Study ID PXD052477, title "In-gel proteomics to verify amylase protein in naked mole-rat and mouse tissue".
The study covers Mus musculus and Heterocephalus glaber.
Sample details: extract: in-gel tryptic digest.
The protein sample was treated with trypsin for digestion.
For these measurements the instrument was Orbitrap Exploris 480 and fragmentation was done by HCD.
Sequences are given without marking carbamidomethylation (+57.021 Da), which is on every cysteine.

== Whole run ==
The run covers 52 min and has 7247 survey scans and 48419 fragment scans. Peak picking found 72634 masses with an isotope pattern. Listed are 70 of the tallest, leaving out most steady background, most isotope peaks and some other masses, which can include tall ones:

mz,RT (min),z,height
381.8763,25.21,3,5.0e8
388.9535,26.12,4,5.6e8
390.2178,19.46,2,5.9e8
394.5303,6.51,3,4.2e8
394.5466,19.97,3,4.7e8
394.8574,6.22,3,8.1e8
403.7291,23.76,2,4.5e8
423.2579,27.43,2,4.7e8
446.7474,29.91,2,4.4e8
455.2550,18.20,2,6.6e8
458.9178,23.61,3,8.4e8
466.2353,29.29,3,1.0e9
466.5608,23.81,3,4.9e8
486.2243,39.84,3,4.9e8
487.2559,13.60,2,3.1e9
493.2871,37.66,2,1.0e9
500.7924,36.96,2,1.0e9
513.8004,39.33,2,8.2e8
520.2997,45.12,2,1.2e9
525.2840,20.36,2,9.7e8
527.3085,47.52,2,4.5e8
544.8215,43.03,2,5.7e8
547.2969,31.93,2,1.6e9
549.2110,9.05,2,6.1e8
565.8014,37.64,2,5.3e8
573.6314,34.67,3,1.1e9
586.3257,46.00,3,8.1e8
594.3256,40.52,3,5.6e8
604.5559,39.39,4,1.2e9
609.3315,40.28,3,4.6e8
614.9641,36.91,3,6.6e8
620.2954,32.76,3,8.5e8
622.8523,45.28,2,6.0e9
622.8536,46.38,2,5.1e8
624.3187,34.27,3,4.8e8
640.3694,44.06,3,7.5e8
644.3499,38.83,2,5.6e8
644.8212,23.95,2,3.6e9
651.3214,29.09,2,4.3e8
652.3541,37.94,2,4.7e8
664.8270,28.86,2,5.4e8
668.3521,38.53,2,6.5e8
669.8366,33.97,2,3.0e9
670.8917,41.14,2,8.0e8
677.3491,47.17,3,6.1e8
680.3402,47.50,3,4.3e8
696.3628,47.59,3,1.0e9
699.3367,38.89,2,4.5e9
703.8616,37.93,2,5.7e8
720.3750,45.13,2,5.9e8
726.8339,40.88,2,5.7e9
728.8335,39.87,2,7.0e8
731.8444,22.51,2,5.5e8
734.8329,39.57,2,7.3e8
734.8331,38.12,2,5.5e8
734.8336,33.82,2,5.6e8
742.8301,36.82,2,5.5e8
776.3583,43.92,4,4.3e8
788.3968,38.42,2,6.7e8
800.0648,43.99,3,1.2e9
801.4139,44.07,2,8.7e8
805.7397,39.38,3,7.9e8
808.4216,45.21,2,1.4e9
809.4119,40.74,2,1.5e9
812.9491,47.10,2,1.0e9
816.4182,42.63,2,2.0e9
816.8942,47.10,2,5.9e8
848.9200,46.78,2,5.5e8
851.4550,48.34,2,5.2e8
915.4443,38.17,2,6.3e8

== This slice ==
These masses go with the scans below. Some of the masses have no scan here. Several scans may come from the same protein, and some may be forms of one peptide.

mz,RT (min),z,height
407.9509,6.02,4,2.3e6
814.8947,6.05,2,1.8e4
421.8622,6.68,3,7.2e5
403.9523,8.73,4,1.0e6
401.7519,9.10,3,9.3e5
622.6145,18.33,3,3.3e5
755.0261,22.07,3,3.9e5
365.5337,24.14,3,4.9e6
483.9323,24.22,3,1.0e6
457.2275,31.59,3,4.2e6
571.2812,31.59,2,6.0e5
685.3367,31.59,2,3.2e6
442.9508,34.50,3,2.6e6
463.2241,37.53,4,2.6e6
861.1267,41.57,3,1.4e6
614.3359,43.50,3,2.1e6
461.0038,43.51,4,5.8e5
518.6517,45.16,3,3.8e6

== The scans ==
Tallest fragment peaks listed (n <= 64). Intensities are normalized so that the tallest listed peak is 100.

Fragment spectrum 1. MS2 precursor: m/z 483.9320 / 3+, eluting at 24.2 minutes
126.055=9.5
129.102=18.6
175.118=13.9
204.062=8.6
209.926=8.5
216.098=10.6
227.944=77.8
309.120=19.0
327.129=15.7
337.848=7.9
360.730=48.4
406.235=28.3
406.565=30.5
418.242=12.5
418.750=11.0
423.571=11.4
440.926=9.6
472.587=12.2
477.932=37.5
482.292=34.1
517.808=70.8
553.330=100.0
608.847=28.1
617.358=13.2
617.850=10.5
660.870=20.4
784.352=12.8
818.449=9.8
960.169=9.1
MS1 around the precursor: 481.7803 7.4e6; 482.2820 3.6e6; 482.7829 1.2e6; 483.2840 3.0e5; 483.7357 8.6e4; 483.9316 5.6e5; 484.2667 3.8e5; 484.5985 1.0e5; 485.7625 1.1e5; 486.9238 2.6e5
Possible sequences:
1) ESQAAKDLLYRR, probability 99%
Peak identities:
126.055=9.5 = ?
129.102=18.6 = ?
175.118=13.9 = y(1)
204.062=8.6 = ?
209.926=8.5 = ?
216.098=10.6 = SQ internal
227.944=77.8 = ?
309.120=19.0 = ?
327.129=15.7 = b(3)-H2O
337.848=7.9 = ?
360.730=48.4 = y(5)++
406.235=28.3 = ?
406.565=30.5 = ?
418.242=12.5 = y(6)++
418.750=11.0 = ?
423.571=11.4 = ?
440.926=9.6 = ?
472.587=12.2 = ?
477.932=37.5 = parent-H2O+++
482.292=34.1 = y(7)++
517.808=70.8 = y(8)++
553.330=100.0 = y(9)++
608.847=28.1 = y(10)-NH3++
617.358=13.2 = y(10)++
617.850=10.5 = ?
660.870=20.4 = y(11)++
784.352=12.8 = ?
818.449=9.8 = y(6)-NH3
960.169=9.1 = ?

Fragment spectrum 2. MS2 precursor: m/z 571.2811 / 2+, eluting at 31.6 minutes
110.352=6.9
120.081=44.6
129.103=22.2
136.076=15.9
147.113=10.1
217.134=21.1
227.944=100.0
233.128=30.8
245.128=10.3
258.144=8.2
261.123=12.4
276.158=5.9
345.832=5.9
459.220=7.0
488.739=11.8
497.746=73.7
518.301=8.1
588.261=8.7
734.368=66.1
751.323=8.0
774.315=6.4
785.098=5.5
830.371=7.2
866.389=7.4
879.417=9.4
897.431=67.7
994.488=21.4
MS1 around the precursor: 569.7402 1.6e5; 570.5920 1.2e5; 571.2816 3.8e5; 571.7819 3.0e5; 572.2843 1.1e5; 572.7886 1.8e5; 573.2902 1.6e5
Possible sequences:
1) FPYSENKEK, probability 99%
Peak identities:
110.352=6.9 = ?
120.081=44.6 = immonium F
129.103=22.2 = y(1)-H2O
136.076=15.9 = immonium Y
147.113=10.1 = y(1)
217.134=21.1 = a(2)
227.944=100.0 = ?
233.128=30.8 = PY-CO internal
245.128=10.3 = b(2)
258.144=8.2 = y(2)-H2O
261.123=12.4 = PY internal
276.158=5.9 = y(2)
345.832=5.9 = ?
459.220=7.0 = SENK internal
488.739=11.8 = y(8)-H2O++
497.746=73.7 = y(8)++
518.301=8.1 = ?
588.261=8.7 = ?
734.368=66.1 = y(6)
751.323=8.0 = ?
774.315=6.4 = ?
785.098=5.5 = ?
830.371=7.2 = ?
866.389=7.4 = ?
879.417=9.4 = y(7)-H2O
897.431=67.7 = y(7)
994.488=21.4 = y(8)

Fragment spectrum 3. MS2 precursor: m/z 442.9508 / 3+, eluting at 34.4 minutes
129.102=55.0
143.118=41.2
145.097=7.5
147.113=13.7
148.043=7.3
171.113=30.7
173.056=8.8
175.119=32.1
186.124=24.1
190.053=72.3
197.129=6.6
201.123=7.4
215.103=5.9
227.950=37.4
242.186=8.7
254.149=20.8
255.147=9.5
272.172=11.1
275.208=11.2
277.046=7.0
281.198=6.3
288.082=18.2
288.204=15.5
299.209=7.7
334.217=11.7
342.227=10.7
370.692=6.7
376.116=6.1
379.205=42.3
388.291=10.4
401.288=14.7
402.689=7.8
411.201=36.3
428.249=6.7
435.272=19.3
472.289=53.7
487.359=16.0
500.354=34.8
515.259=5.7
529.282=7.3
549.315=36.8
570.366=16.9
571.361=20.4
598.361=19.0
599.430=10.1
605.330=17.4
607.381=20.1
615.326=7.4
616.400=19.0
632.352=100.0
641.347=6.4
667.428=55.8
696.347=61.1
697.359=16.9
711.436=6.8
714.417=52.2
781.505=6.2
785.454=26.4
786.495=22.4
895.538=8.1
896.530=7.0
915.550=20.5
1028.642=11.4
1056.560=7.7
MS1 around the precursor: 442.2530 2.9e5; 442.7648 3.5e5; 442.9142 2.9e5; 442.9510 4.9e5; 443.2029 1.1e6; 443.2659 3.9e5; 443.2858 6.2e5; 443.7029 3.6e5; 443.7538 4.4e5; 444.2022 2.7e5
Possible sequences:
1) IGKIEGLEVLKK, probability 99%
Peak identities:
129.102=55.0 = y(1)-H2O
143.118=41.2 = a(2)
145.097=7.5 = ?
147.113=13.7 = y(1)
148.043=7.3 = ?
171.113=30.7 = b(2)
173.056=8.8 = ?
175.119=32.1 = ?
186.124=24.1 = ?
190.053=72.3 = ?
197.129=6.6 = ?
201.123=7.4 = ?
215.103=5.9 = ?
227.950=37.4 = ?
242.186=8.7 = ?
254.149=20.8 = ?
255.147=9.5 = ?
272.172=11.1 = ?
275.208=11.2 = y(2)
277.046=7.0 = ?
281.198=6.3 = b(3)-H2O
288.082=18.2 = ?
288.204=15.5 = ?
299.209=7.7 = b(3)
334.217=11.7 = ?
342.227=10.7 = ?
370.692=6.7 = ?
376.116=6.1 = ?
379.205=42.3 = ?
388.291=10.4 = y(3)
401.288=14.7 = ?
402.689=7.8 = ?
411.201=36.3 = ?
428.249=6.7 = GKIE internal
435.272=19.3 = ?
472.289=53.7 = ?
487.359=16.0 = y(4)
500.354=34.8 = ?
515.259=5.7 = ?
529.282=7.3 = ?
549.315=36.8 = ?
570.366=16.9 = y(10)-NH3++
571.361=20.4 = ?
598.361=19.0 = b(6)
599.430=10.1 = ?
605.330=17.4 = ?
607.381=20.1 = y(11)++
615.326=7.4 = ?
616.400=19.0 = y(5)
632.352=100.0 = ?
641.347=6.4 = ?
667.428=55.8 = ?
696.347=61.1 = ?
697.359=16.9 = ?
711.436=6.8 = b(7)
714.417=52.2 = ?
781.505=6.2 = ?
785.454=26.4 = ?
786.495=22.4 = y(7)
895.538=8.1 = ?
896.530=7.0 = ?
915.550=20.5 = y(8)
1028.642=11.4 = y(9)
1056.560=7.7 = ?

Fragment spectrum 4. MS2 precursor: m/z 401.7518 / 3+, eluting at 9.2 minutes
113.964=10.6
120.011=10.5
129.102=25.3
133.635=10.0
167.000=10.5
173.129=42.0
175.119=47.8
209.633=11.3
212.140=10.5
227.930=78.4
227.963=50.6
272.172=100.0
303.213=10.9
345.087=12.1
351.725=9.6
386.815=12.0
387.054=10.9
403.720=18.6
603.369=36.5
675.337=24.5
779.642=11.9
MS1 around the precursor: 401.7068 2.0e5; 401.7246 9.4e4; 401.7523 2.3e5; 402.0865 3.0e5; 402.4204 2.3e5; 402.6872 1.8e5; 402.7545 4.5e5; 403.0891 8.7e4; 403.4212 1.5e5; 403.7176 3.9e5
Possible sequences: unidentified

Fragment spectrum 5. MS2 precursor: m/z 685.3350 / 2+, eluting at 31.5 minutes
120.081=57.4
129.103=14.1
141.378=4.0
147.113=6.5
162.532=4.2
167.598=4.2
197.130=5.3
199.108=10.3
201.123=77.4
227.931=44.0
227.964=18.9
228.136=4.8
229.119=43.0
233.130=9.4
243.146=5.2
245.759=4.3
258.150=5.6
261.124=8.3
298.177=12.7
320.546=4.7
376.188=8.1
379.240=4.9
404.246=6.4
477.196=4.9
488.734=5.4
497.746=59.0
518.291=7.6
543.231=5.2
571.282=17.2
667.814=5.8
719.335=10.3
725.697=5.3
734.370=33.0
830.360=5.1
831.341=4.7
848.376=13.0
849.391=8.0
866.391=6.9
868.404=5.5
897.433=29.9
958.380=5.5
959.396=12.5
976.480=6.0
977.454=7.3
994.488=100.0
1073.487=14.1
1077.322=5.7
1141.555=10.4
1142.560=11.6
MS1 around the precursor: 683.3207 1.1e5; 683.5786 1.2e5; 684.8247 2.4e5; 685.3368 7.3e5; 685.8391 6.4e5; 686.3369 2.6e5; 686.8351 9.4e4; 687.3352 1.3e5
Relative to scan 2, this peptide measures about 228.11 Da heavier. The two peak together, so the shorter may have broken off the longer in the ion source. Recurring here: that scan's y(1), y(6), y(7), y(8) and y(8)++.
Possible sequences:
1) DIFPYSENKEK, probability 99%
Peak identities:
120.081=57.4 = immonium F
129.103=14.1 = y(1)-H2O
141.378=4.0 = ?
147.113=6.5 = y(1)
162.532=4.2 = ?
167.598=4.2 = ?
197.130=5.3 = ?
199.108=10.3 = ?
201.123=77.4 = a(2)
227.931=44.0 = ?
227.964=18.9 = ?
228.136=4.8 = ?
229.119=43.0 = b(2)
233.130=9.4 = PY-CO internal
243.146=5.2 = NK internal
245.759=4.3 = ?
258.150=5.6 = ?
261.124=8.3 = PY internal
298.177=12.7 = ?
320.546=4.7 = ?
376.188=8.1 = b(3)
379.240=4.9 = ?
404.246=6.4 = ?
477.196=4.9 = PYSE internal
488.734=5.4 = ?
497.746=59.0 = y(8)++
518.291=7.6 = y(4)
543.231=5.2 = ?
571.282=17.2 = y(9)++
667.814=5.8 = ?
719.335=10.3 = PYSENK internal
725.697=5.3 = ?
734.370=33.0 = y(6)
830.360=5.1 = ?
831.341=4.7 = ?
848.376=13.0 = ?
849.391=8.0 = ?
866.391=6.9 = ?
868.404=5.5 = ?
897.433=29.9 = y(7)
958.380=5.5 = ?
959.396=12.5 = ?
976.480=6.0 = y(8)-H2O
977.454=7.3 = y(8)-NH3
994.488=100.0 = y(8)
1073.487=14.1 = ?
1077.322=5.7 = ?
1141.555=10.4 = y(9)
1142.560=11.6 = y(9) 13C

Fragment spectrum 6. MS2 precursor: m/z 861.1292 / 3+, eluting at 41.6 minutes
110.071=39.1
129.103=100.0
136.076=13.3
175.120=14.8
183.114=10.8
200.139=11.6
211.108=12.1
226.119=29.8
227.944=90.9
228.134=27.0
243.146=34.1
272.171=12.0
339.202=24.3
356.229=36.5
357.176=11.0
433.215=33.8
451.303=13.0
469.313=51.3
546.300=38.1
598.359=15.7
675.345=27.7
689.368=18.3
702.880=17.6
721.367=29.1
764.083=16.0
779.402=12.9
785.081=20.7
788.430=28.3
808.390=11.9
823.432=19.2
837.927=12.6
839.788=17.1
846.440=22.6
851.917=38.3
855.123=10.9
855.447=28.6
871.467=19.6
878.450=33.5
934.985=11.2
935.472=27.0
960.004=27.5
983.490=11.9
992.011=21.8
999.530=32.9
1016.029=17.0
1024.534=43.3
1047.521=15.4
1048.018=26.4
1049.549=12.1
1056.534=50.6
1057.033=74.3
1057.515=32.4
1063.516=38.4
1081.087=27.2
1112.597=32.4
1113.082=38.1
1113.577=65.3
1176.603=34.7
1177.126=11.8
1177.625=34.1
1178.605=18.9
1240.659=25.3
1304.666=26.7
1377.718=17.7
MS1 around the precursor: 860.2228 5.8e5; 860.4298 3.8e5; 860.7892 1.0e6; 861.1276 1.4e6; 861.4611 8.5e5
Possible sequences:
1) INKIENISNLHQLQM[+15.9949]LELGSNR via the M+1 peak, probability 99%
Peak identities:
110.071=39.1 = immonium H
129.103=100.0 = ?
136.076=13.3 = ?
175.120=14.8 = y(1)
183.114=10.8 = ?
200.139=11.6 = a(2)
211.108=12.1 = b(2)-NH3
226.119=29.8 = ?
227.944=90.9 = ?
228.134=27.0 = b(2)
243.146=34.1 = NK internal
272.171=12.0 = ?
339.202=24.3 = b(3)-NH3
356.229=36.5 = b(3)
357.176=11.0 = IEN internal
433.215=33.8 = y(4)
451.303=13.0 = b(4)-H2O
469.313=51.3 = b(4)
546.300=38.1 = y(5)
598.359=15.7 = b(5)
675.345=27.7 = y(6)
689.368=18.3 = y(12)-CH4SO++
702.880=17.6 = b(12)++
721.367=29.1 = y(12)++
764.083=16.0 = ?
779.402=12.9 = ?
785.081=20.7 = y(20)+++
788.430=28.3 = y(7)
808.390=11.9 = ?
823.432=19.2 = ?
837.927=12.6 = ?
839.788=17.1 = ?
846.440=22.6 = ?
851.917=38.3 = ?
855.123=10.9 = parent-NH3+++
855.447=28.6 = ?
871.467=19.6 = y(8)-CH4SO
878.450=33.5 = y(15)++
934.985=11.2 = y(16)++
935.472=27.0 = y(8)
960.004=27.5 = ?
983.490=11.9 = y(17)-NH3++
992.011=21.8 = y(17)++
999.530=32.9 = y(9)-CH4SO
1016.029=17.0 = ?
1024.534=43.3 = y(18)-CH4SO++
1047.521=15.4 = y(18)-H2O++
1048.018=26.4 = y(18)-NH3++
1049.549=12.1 = ?
1056.534=50.6 = y(18)++
1057.033=74.3 = y(18)++ 13C
1057.515=32.4 = ?
1063.516=38.4 = y(9)
1081.087=27.2 = ?
1112.597=32.4 = ?
1113.082=38.1 = y(19)++
1113.577=65.3 = y(19)++ 13C
1176.603=34.7 = y(10)
1177.126=11.8 = y(20)++
1177.625=34.1 = y(20)++ 13C
1178.605=18.9 = ?
1240.659=25.3 = ?
1304.666=26.7 = y(11)
1377.718=17.7 = ?

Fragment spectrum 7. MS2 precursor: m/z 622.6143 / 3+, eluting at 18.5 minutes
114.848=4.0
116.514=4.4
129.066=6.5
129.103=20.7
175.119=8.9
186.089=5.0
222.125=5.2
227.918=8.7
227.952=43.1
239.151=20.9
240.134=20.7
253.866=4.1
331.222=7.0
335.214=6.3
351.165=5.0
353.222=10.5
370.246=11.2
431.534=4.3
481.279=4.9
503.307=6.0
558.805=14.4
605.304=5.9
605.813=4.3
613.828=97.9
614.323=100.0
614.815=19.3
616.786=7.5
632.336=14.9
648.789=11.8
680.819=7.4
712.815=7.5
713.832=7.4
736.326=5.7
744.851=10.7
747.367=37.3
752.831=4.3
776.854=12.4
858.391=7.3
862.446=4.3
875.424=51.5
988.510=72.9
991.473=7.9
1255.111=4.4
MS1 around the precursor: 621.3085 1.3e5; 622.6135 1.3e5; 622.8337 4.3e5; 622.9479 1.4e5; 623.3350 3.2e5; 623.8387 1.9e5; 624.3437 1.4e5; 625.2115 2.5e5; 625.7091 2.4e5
Possible sequences:
1) GAGQQQSQEM[+15.9949]MEVDRR, probability 45%
2) GAGQQQSQEMM[+15.9949]EVDRR, probability 45%
Peak identities for the leading candidate:
114.848=4.0 = ?
116.514=4.4 = ?
129.066=6.5 = b(2)
129.103=20.7 = ?
175.119=8.9 = y(1)
186.089=5.0 = b(3)
222.125=5.2 = ?
227.918=8.7 = ?
227.952=43.1 = ?
239.151=20.9 = ?
240.134=20.7 = ?
253.866=4.1 = ?
331.222=7.0 = y(2)
335.214=6.3 = ?
351.165=5.0 = ?
353.222=10.5 = ?
370.246=11.2 = ?
431.534=4.3 = ?
481.279=4.9 = ?
503.307=6.0 = ?
558.805=14.4 = ?
605.304=5.9 = ?
605.813=4.3 = ?
613.828=97.9 = ?
614.323=100.0 = ?
614.815=19.3 = ?
616.786=7.5 = y(10)-CH4SO++
632.336=14.9 = ?
648.789=11.8 = y(10)++
680.819=7.4 = y(11)-CH4SO++
712.815=7.5 = y(11)++
713.832=7.4 = ?
736.326=5.7 = ?
744.851=10.7 = y(12)-CH4SO++
747.367=37.3 = ?
752.831=4.3 = ?
776.854=12.4 = y(12)++
858.391=7.3 = ?
862.446=4.3 = ?
875.424=51.5 = ?
988.510=72.9 = ?
991.473=7.9 = ?
1255.111=4.4 = ?

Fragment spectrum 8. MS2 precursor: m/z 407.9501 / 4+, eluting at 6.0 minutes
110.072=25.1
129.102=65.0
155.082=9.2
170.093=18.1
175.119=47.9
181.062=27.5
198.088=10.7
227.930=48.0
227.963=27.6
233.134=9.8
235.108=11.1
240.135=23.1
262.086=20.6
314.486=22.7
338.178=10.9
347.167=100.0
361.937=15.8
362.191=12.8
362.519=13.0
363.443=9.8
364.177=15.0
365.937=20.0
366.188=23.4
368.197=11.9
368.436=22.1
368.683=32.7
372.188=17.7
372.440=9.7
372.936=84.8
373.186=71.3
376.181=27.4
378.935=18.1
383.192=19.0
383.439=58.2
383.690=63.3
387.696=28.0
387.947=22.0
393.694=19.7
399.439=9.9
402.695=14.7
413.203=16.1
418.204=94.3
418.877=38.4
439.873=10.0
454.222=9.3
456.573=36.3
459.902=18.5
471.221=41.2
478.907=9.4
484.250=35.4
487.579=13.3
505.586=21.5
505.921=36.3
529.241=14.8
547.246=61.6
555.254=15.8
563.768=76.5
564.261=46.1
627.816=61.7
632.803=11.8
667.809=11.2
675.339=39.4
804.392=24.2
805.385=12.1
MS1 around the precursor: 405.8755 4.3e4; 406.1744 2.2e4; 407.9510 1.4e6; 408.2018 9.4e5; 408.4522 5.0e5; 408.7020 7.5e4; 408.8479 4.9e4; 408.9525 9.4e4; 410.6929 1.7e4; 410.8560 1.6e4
Possible sequences:
1) NM[+15.9949]LKGQHEKEAGDR, probability 99%
Peak identities:
110.072=25.1 = immonium H
129.102=65.0 = ?
155.082=9.2 = ?
170.093=18.1 = ?
175.119=47.9 = y(1)
181.062=27.5 = ?
198.088=10.7 = b(2)-CH4SO
227.930=48.0 = ?
227.963=27.6 = ?
233.134=9.8 = ?
235.108=11.1 = ?
240.135=23.1 = ?
262.086=20.6 = b(2)
314.486=22.7 = y(8)+++
338.178=10.9 = y(6)++
347.167=100.0 = y(3)
361.937=15.8 = ?
362.191=12.8 = ?
362.519=13.0 = ?
363.443=9.8 = ?
364.177=15.0 = ?
365.937=20.0 = ?
366.188=23.4 = ?
368.197=11.9 = ?
368.436=22.1 = ?
368.683=32.7 = ?
372.188=17.7 = ?
372.440=9.7 = ?
372.936=84.8 = ?
373.186=71.3 = ?
376.181=27.4 = y(10)+++
378.935=18.1 = ?
383.192=19.0 = ?
383.439=58.2 = ?
383.690=63.3 = ?
387.696=28.0 = ?
387.947=22.0 = ?
393.694=19.7 = y(7)-H2O++
399.439=9.9 = ?
402.695=14.7 = y(7)++
413.203=16.1 = b(7)++
418.204=94.3 = y(4)
418.877=38.4 = y(11)+++
439.873=10.0 = ?
454.222=9.3 = ?
456.573=36.3 = y(12)+++
459.902=18.5 = ?
471.221=41.2 = y(8)++
478.907=9.4 = ?
484.250=35.4 = ?
487.579=13.3 = ?
505.586=21.5 = y(13)+++
505.921=36.3 = y(13)+++ 13C
529.241=14.8 = y(5)-H2O
547.246=61.6 = y(5)
555.254=15.8 = y(10)-NH3++
563.768=76.5 = y(10)++
564.261=46.1 = ?
627.816=61.7 = y(11)++
632.803=11.8 = b(11)-H2O++
667.809=11.2 = ?
675.339=39.4 = y(6)
804.392=24.2 = y(7)
805.385=12.1 = ?

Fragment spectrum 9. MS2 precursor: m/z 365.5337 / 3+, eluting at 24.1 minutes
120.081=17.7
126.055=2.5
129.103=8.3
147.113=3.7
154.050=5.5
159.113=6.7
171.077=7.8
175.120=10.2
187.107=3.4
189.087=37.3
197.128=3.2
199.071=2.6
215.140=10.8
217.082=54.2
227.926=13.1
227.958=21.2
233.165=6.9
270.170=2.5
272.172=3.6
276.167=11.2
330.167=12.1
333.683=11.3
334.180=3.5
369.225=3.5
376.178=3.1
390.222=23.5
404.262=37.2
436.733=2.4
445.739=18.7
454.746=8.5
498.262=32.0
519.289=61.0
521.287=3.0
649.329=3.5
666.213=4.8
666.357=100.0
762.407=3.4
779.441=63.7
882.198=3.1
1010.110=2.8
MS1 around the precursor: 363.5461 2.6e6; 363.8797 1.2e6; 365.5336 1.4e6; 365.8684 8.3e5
Possible sequences:
1) VSELFDKTR, probability 99%
Peak identities:
120.081=17.7 = immonium F
126.055=2.5 = ?
129.103=8.3 = ?
147.113=3.7 = ?
154.050=5.5 = ?
159.113=6.7 = a(2)
171.077=7.8 = ?
175.120=10.2 = y(1)
187.107=3.4 = b(2)
189.087=37.3 = SE-CO internal
197.128=3.2 = ?
199.071=2.6 = SE-H2O internal
215.140=10.8 = ?
217.082=54.2 = SE internal
227.926=13.1 = ?
227.958=21.2 = ?
233.165=6.9 = ?
270.170=2.5 = ?
272.172=3.6 = ?
276.167=11.2 = y(2)
330.167=12.1 = SEL internal
333.683=11.3 = y(5)++
334.180=3.5 = ?
369.225=3.5 = ?
376.178=3.1 = ?
390.222=23.5 = y(6)++
404.262=37.2 = y(3)
436.733=2.4 = ?
445.739=18.7 = y(7)-H2O++
454.746=8.5 = y(7)++
498.262=32.0 = y(8)++
519.289=61.0 = y(4)
521.287=3.0 = ?
649.329=3.5 = y(5)-NH3
666.213=4.8 = ?
666.357=100.0 = y(5)
762.407=3.4 = y(6)-NH3
779.441=63.7 = y(6)
882.198=3.1 = ?
1010.110=2.8 = ?

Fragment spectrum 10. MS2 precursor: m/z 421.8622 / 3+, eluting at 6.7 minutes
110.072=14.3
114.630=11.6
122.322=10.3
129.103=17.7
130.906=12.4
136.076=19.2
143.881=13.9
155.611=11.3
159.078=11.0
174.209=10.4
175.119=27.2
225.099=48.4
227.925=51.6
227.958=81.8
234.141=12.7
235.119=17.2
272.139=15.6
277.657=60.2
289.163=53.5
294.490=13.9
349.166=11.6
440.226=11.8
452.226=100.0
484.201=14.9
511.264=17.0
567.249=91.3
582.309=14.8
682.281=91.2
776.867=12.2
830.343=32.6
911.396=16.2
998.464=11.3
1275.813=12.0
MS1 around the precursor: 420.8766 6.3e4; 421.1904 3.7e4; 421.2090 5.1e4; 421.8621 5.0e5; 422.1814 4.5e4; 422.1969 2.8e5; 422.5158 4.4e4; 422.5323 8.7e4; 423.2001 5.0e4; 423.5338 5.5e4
Possible sequences:
1) SHKSAADDYNR, probability 99%
Peak identities:
110.072=14.3 = immonium H
114.630=11.6 = ?
122.322=10.3 = ?
129.103=17.7 = ?
130.906=12.4 = ?
136.076=19.2 = immonium Y
143.881=13.9 = ?
155.611=11.3 = ?
159.078=11.0 = SA internal
174.209=10.4 = ?
175.119=27.2 = y(1)
225.099=48.4 = b(2)
227.925=51.6 = ?
227.958=81.8 = ?
234.141=12.7 = ?
235.119=17.2 = ?
272.139=15.6 = y(2)-NH3
277.657=60.2 = ?
289.163=53.5 = y(2)
294.490=13.9 = ?
349.166=11.6 = b(7)++
440.226=11.8 = b(4)
452.226=100.0 = y(3)
484.201=14.9 = ?
511.264=17.0 = b(5)
567.249=91.3 = y(4)
582.309=14.8 = ?
682.281=91.2 = y(5)
776.867=12.2 = ?
830.343=32.6 = ?
911.396=16.2 = y(8)
998.464=11.3 = ?
1275.813=12.0 = ?

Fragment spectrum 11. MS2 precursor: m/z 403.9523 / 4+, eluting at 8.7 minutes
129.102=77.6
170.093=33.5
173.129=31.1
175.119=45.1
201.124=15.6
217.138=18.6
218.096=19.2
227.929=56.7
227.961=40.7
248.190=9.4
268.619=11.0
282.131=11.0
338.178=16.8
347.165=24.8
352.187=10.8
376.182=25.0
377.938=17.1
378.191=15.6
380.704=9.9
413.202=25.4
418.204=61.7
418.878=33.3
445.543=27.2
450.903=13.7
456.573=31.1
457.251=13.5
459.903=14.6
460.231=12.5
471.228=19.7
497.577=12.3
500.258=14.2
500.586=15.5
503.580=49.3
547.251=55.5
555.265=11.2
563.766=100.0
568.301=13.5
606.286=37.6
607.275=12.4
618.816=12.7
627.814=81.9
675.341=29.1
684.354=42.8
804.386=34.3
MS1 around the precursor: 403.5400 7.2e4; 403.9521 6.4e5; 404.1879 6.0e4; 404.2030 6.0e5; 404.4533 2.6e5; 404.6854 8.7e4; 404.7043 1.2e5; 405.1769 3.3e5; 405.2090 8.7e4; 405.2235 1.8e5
Compared with scan 8, the neutral mass is about 15.99 Da lighter. Shared peaks include scan 8's y(6)++, y(7), y(8)++, y(10)++, y(10)+++, y(11)++, y(11)+++ and y(12)+++. Moved by the same mass, divided by the ion's charge: that scan's y(13)+++ to 500.258.
Possible sequences:
1) NMLKGQHEKEAGDR, probability 99%
Peak identities:
129.102=77.6 = ?
170.093=33.5 = ?
173.129=31.1 = ?
175.119=45.1 = y(1)
201.124=15.6 = ?
217.138=18.6 = ?
218.096=19.2 = a(2)
227.929=56.7 = ?
227.961=40.7 = ?
248.190=9.4 = ?
268.619=11.0 = ?
282.131=11.0 = ?
338.178=16.8 = y(6)++
347.165=24.8 = y(3)
352.187=10.8 = ?
376.182=25.0 = y(10)+++
377.938=17.1 = ?
378.191=15.6 = ?
380.704=9.9 = ?
413.202=25.4 = ?
418.204=61.7 = y(4)
418.878=33.3 = y(11)+++
445.543=27.2 = ?
450.903=13.7 = ?
456.573=31.1 = y(12)+++
457.251=13.5 = ?
459.903=14.6 = ?
460.231=12.5 = ?
471.228=19.7 = y(8)++
497.577=12.3 = ?
500.258=14.2 = y(13)+++
500.586=15.5 = ?
503.580=49.3 = ?
547.251=55.5 = y(5)
555.265=11.2 = ?
563.766=100.0 = y(10)++
568.301=13.5 = ?
606.286=37.6 = ?
607.275=12.4 = ?
618.816=12.7 = y(11)-H2O++
627.814=81.9 = y(11)++
675.341=29.1 = y(6)
684.354=42.8 = y(12)++
804.386=34.3 = y(7)

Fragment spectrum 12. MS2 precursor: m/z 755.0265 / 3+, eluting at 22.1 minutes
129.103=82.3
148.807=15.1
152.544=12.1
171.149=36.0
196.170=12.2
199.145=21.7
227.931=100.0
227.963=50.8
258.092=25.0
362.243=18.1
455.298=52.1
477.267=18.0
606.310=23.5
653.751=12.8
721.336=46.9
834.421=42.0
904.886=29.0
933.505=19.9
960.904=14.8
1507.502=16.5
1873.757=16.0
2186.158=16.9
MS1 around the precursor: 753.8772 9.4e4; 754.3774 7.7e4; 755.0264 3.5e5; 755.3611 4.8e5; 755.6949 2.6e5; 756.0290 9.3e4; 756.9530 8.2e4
Possible sequences:
1) VVKQPCPSDGDM[+15.9949]VIDEDKSK, probability 90%
Peak identities:
129.103=82.3 = y(1)-H2O
148.807=15.1 = ?
152.544=12.1 = ?
171.149=36.0 = a(2)
196.170=12.2 = ?
199.145=21.7 = b(2)
227.931=100.0 = ?
227.963=50.8 = ?
258.092=25.0 = PC internal
362.243=18.1 = y(3)
455.298=52.1 = b(4)
477.267=18.0 = y(4)
606.310=23.5 = y(5)
653.751=12.8 = ?
721.336=46.9 = y(6)
834.421=42.0 = y(7)
904.886=29.0 = y(16)++
933.505=19.9 = ?
960.904=14.8 = ?
1507.502=16.5 = ?
1873.757=16.0 = ?
2186.158=16.9 = ?

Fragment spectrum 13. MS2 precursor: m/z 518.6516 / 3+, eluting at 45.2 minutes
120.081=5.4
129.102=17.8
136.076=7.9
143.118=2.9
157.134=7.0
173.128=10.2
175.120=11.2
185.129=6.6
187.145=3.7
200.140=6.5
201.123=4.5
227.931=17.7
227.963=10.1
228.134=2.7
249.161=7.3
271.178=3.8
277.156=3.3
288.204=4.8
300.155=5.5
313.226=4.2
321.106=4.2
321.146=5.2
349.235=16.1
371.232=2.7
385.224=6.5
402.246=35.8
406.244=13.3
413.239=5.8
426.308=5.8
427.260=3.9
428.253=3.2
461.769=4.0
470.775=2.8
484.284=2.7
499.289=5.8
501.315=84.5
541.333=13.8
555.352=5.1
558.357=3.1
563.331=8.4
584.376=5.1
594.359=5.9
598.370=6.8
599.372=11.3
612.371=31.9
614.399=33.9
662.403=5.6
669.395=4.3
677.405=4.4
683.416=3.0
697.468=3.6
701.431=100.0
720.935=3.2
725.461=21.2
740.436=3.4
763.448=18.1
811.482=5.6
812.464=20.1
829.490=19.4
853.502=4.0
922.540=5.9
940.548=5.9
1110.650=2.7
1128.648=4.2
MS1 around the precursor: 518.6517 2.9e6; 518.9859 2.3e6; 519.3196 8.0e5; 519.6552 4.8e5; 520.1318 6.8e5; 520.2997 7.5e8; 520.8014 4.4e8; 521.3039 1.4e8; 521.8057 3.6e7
Possible sequences:
1) LAKIEGLQSLVNLR, probability 99%
Peak identities:
120.081=5.4 = ?
129.102=17.8 = ?
136.076=7.9 = ?
143.118=2.9 = ?
157.134=7.0 = a(2)
173.128=10.2 = SL-CO internal
175.120=11.2 = y(1)
185.129=6.6 = b(2)
187.145=3.7 = ?
200.140=6.5 = AK internal
201.123=4.5 = SL internal
227.931=17.7 = ?
227.963=10.1 = ?
228.134=2.7 = NL internal
249.161=7.3 = ?
271.178=3.8 = y(2)-NH3
277.156=3.3 = ?
288.204=4.8 = y(2)
300.155=5.5 = IEG internal
313.226=4.2 = b(3)
321.106=4.2 = ?
321.146=5.2 = ?
349.235=16.1 = ?
371.232=2.7 = KIE internal
385.224=6.5 = y(3)-NH3
402.246=35.8 = y(3)
406.244=13.3 = y(7)-H2O++
413.239=5.8 = IEGL internal
426.308=5.8 = b(4)
427.260=3.9 = b(8)++
428.253=3.2 = KIEG internal
461.769=4.0 = b(9)-H2O++
470.775=2.8 = b(9)++
484.284=2.7 = y(4)-NH3
499.289=5.8 = ?
501.315=84.5 = y(4)
541.333=13.8 = ?
555.352=5.1 = b(5)
558.357=3.1 = ?
563.331=8.4 = ?
584.376=5.1 = a(6)
594.359=5.9 = b(6)-H2O
598.370=6.8 = ?
599.372=11.3 = ?
612.371=31.9 = b(6)
614.399=33.9 = y(5)
662.403=5.6 = ?
669.395=4.3 = ?
677.405=4.4 = ?
683.416=3.0 = y(6)-H2O
697.468=3.6 = ?
701.431=100.0 = y(6)
720.935=3.2 = y(13)++
725.461=21.2 = b(7)
740.436=3.4 = ?
763.448=18.1 = ?
811.482=5.6 = y(7)-H2O
812.464=20.1 = y(7)-NH3
829.490=19.4 = y(7)
853.502=4.0 = b(8)
922.540=5.9 = b(9)-H2O
940.548=5.9 = b(9)
1110.650=2.7 = ?
1128.648=4.2 = y(10)

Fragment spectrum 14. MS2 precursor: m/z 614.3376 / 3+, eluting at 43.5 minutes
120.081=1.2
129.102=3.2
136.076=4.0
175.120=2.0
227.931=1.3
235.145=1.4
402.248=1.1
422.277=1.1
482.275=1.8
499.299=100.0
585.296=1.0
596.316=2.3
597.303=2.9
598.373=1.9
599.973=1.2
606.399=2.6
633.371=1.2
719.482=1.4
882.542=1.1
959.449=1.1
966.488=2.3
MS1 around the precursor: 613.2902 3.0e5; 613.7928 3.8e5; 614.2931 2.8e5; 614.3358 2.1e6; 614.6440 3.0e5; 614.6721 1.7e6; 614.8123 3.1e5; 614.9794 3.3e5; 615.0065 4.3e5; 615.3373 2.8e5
Possible sequences:
1) MKQELEAEYLAIFKK, probability 90%
Peak identities:
120.081=1.2 = immonium F
129.102=3.2 = y(1)-H2O
136.076=4.0 = immonium Y
175.120=2.0 = ?
227.931=1.3 = ?
235.145=1.4 = ?
402.248=1.1 = ?
422.277=1.1 = y(3)
482.275=1.8 = ?
499.299=100.0 = ?
585.296=1.0 = ?
596.316=2.3 = ?
597.303=2.9 = ?
598.373=1.9 = ?
599.973=1.2 = ?
606.399=2.6 = y(5)
633.371=1.2 = ?
719.482=1.4 = y(6)
882.542=1.1 = y(7)
959.449=1.1 = b(8)
966.488=2.3 = ?

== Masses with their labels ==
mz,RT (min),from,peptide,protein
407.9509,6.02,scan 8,NM[+15.9949]LKGQHEKEAGDR,Psip1
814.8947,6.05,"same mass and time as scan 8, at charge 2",NM[+15.9949]LKGQHEKEAGDR,Psip1
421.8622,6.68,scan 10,SHKSAADDYNR,Snx6
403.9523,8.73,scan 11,NMLKGQHEKEAGDR,Psip1
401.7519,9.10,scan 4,not assigned,-
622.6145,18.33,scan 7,GAGQQQSQEM[+15.9949]MEVDRR (site uncertain),Ppp1r7
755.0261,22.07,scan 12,VVKQPCPSDGDM[+15.9949]VIDEDKSK,Psip1
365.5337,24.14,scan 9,VSELFDKTR,Snx6
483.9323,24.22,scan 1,ESQAAKDLLYRR,Snx6
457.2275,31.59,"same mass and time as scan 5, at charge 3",DIFPYSENKEK,Psip1
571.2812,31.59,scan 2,FPYSENKEK,Psip1
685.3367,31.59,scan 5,DIFPYSENKEK,Psip1
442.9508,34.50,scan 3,IGKIEGLEVLKK,Ppp1r7
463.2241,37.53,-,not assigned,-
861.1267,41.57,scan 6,INKIENISNLHQLQM[+15.9949]LELGSNR via the M+1 peak,Ppp1r7
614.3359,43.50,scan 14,MKQELEAEYLAIFKK,Snx6 (or a close relative)
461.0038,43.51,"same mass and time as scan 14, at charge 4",MKQELEAEYLAIFKK,Snx6 (or a close relative)
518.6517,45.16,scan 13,LAKIEGLQSLVNLR,Ppp1r7

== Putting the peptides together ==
- Scans 1, 9, 10 and 14: 4 peptides of Sorting nexin-6 (Snx6, Q6P8X1, Mus musculus). These scans cover residues 125-139, 237-247, 270-278 and 302-313 of its 406 residues. 1 of the peptides could also come from a close relative.
- Scans 2, 5, 8, 11 and 12: 4 peptides of PC4 and SFRS1-interacting protein (Psip1, Q99JF8, Mus musculus). These scans cover residues 57-67, 198-217 and 299-312 of its 528 residues.
- Scans 3, 6, 7 and 13: 4 peptides of Protein phosphatase 1 regulatory subunit 7 (Ppp1r7, Q3UM45, Mus musculus). These scans cover residues 6-21, 89-100, 177-198 and 243-256 of its 361 residues.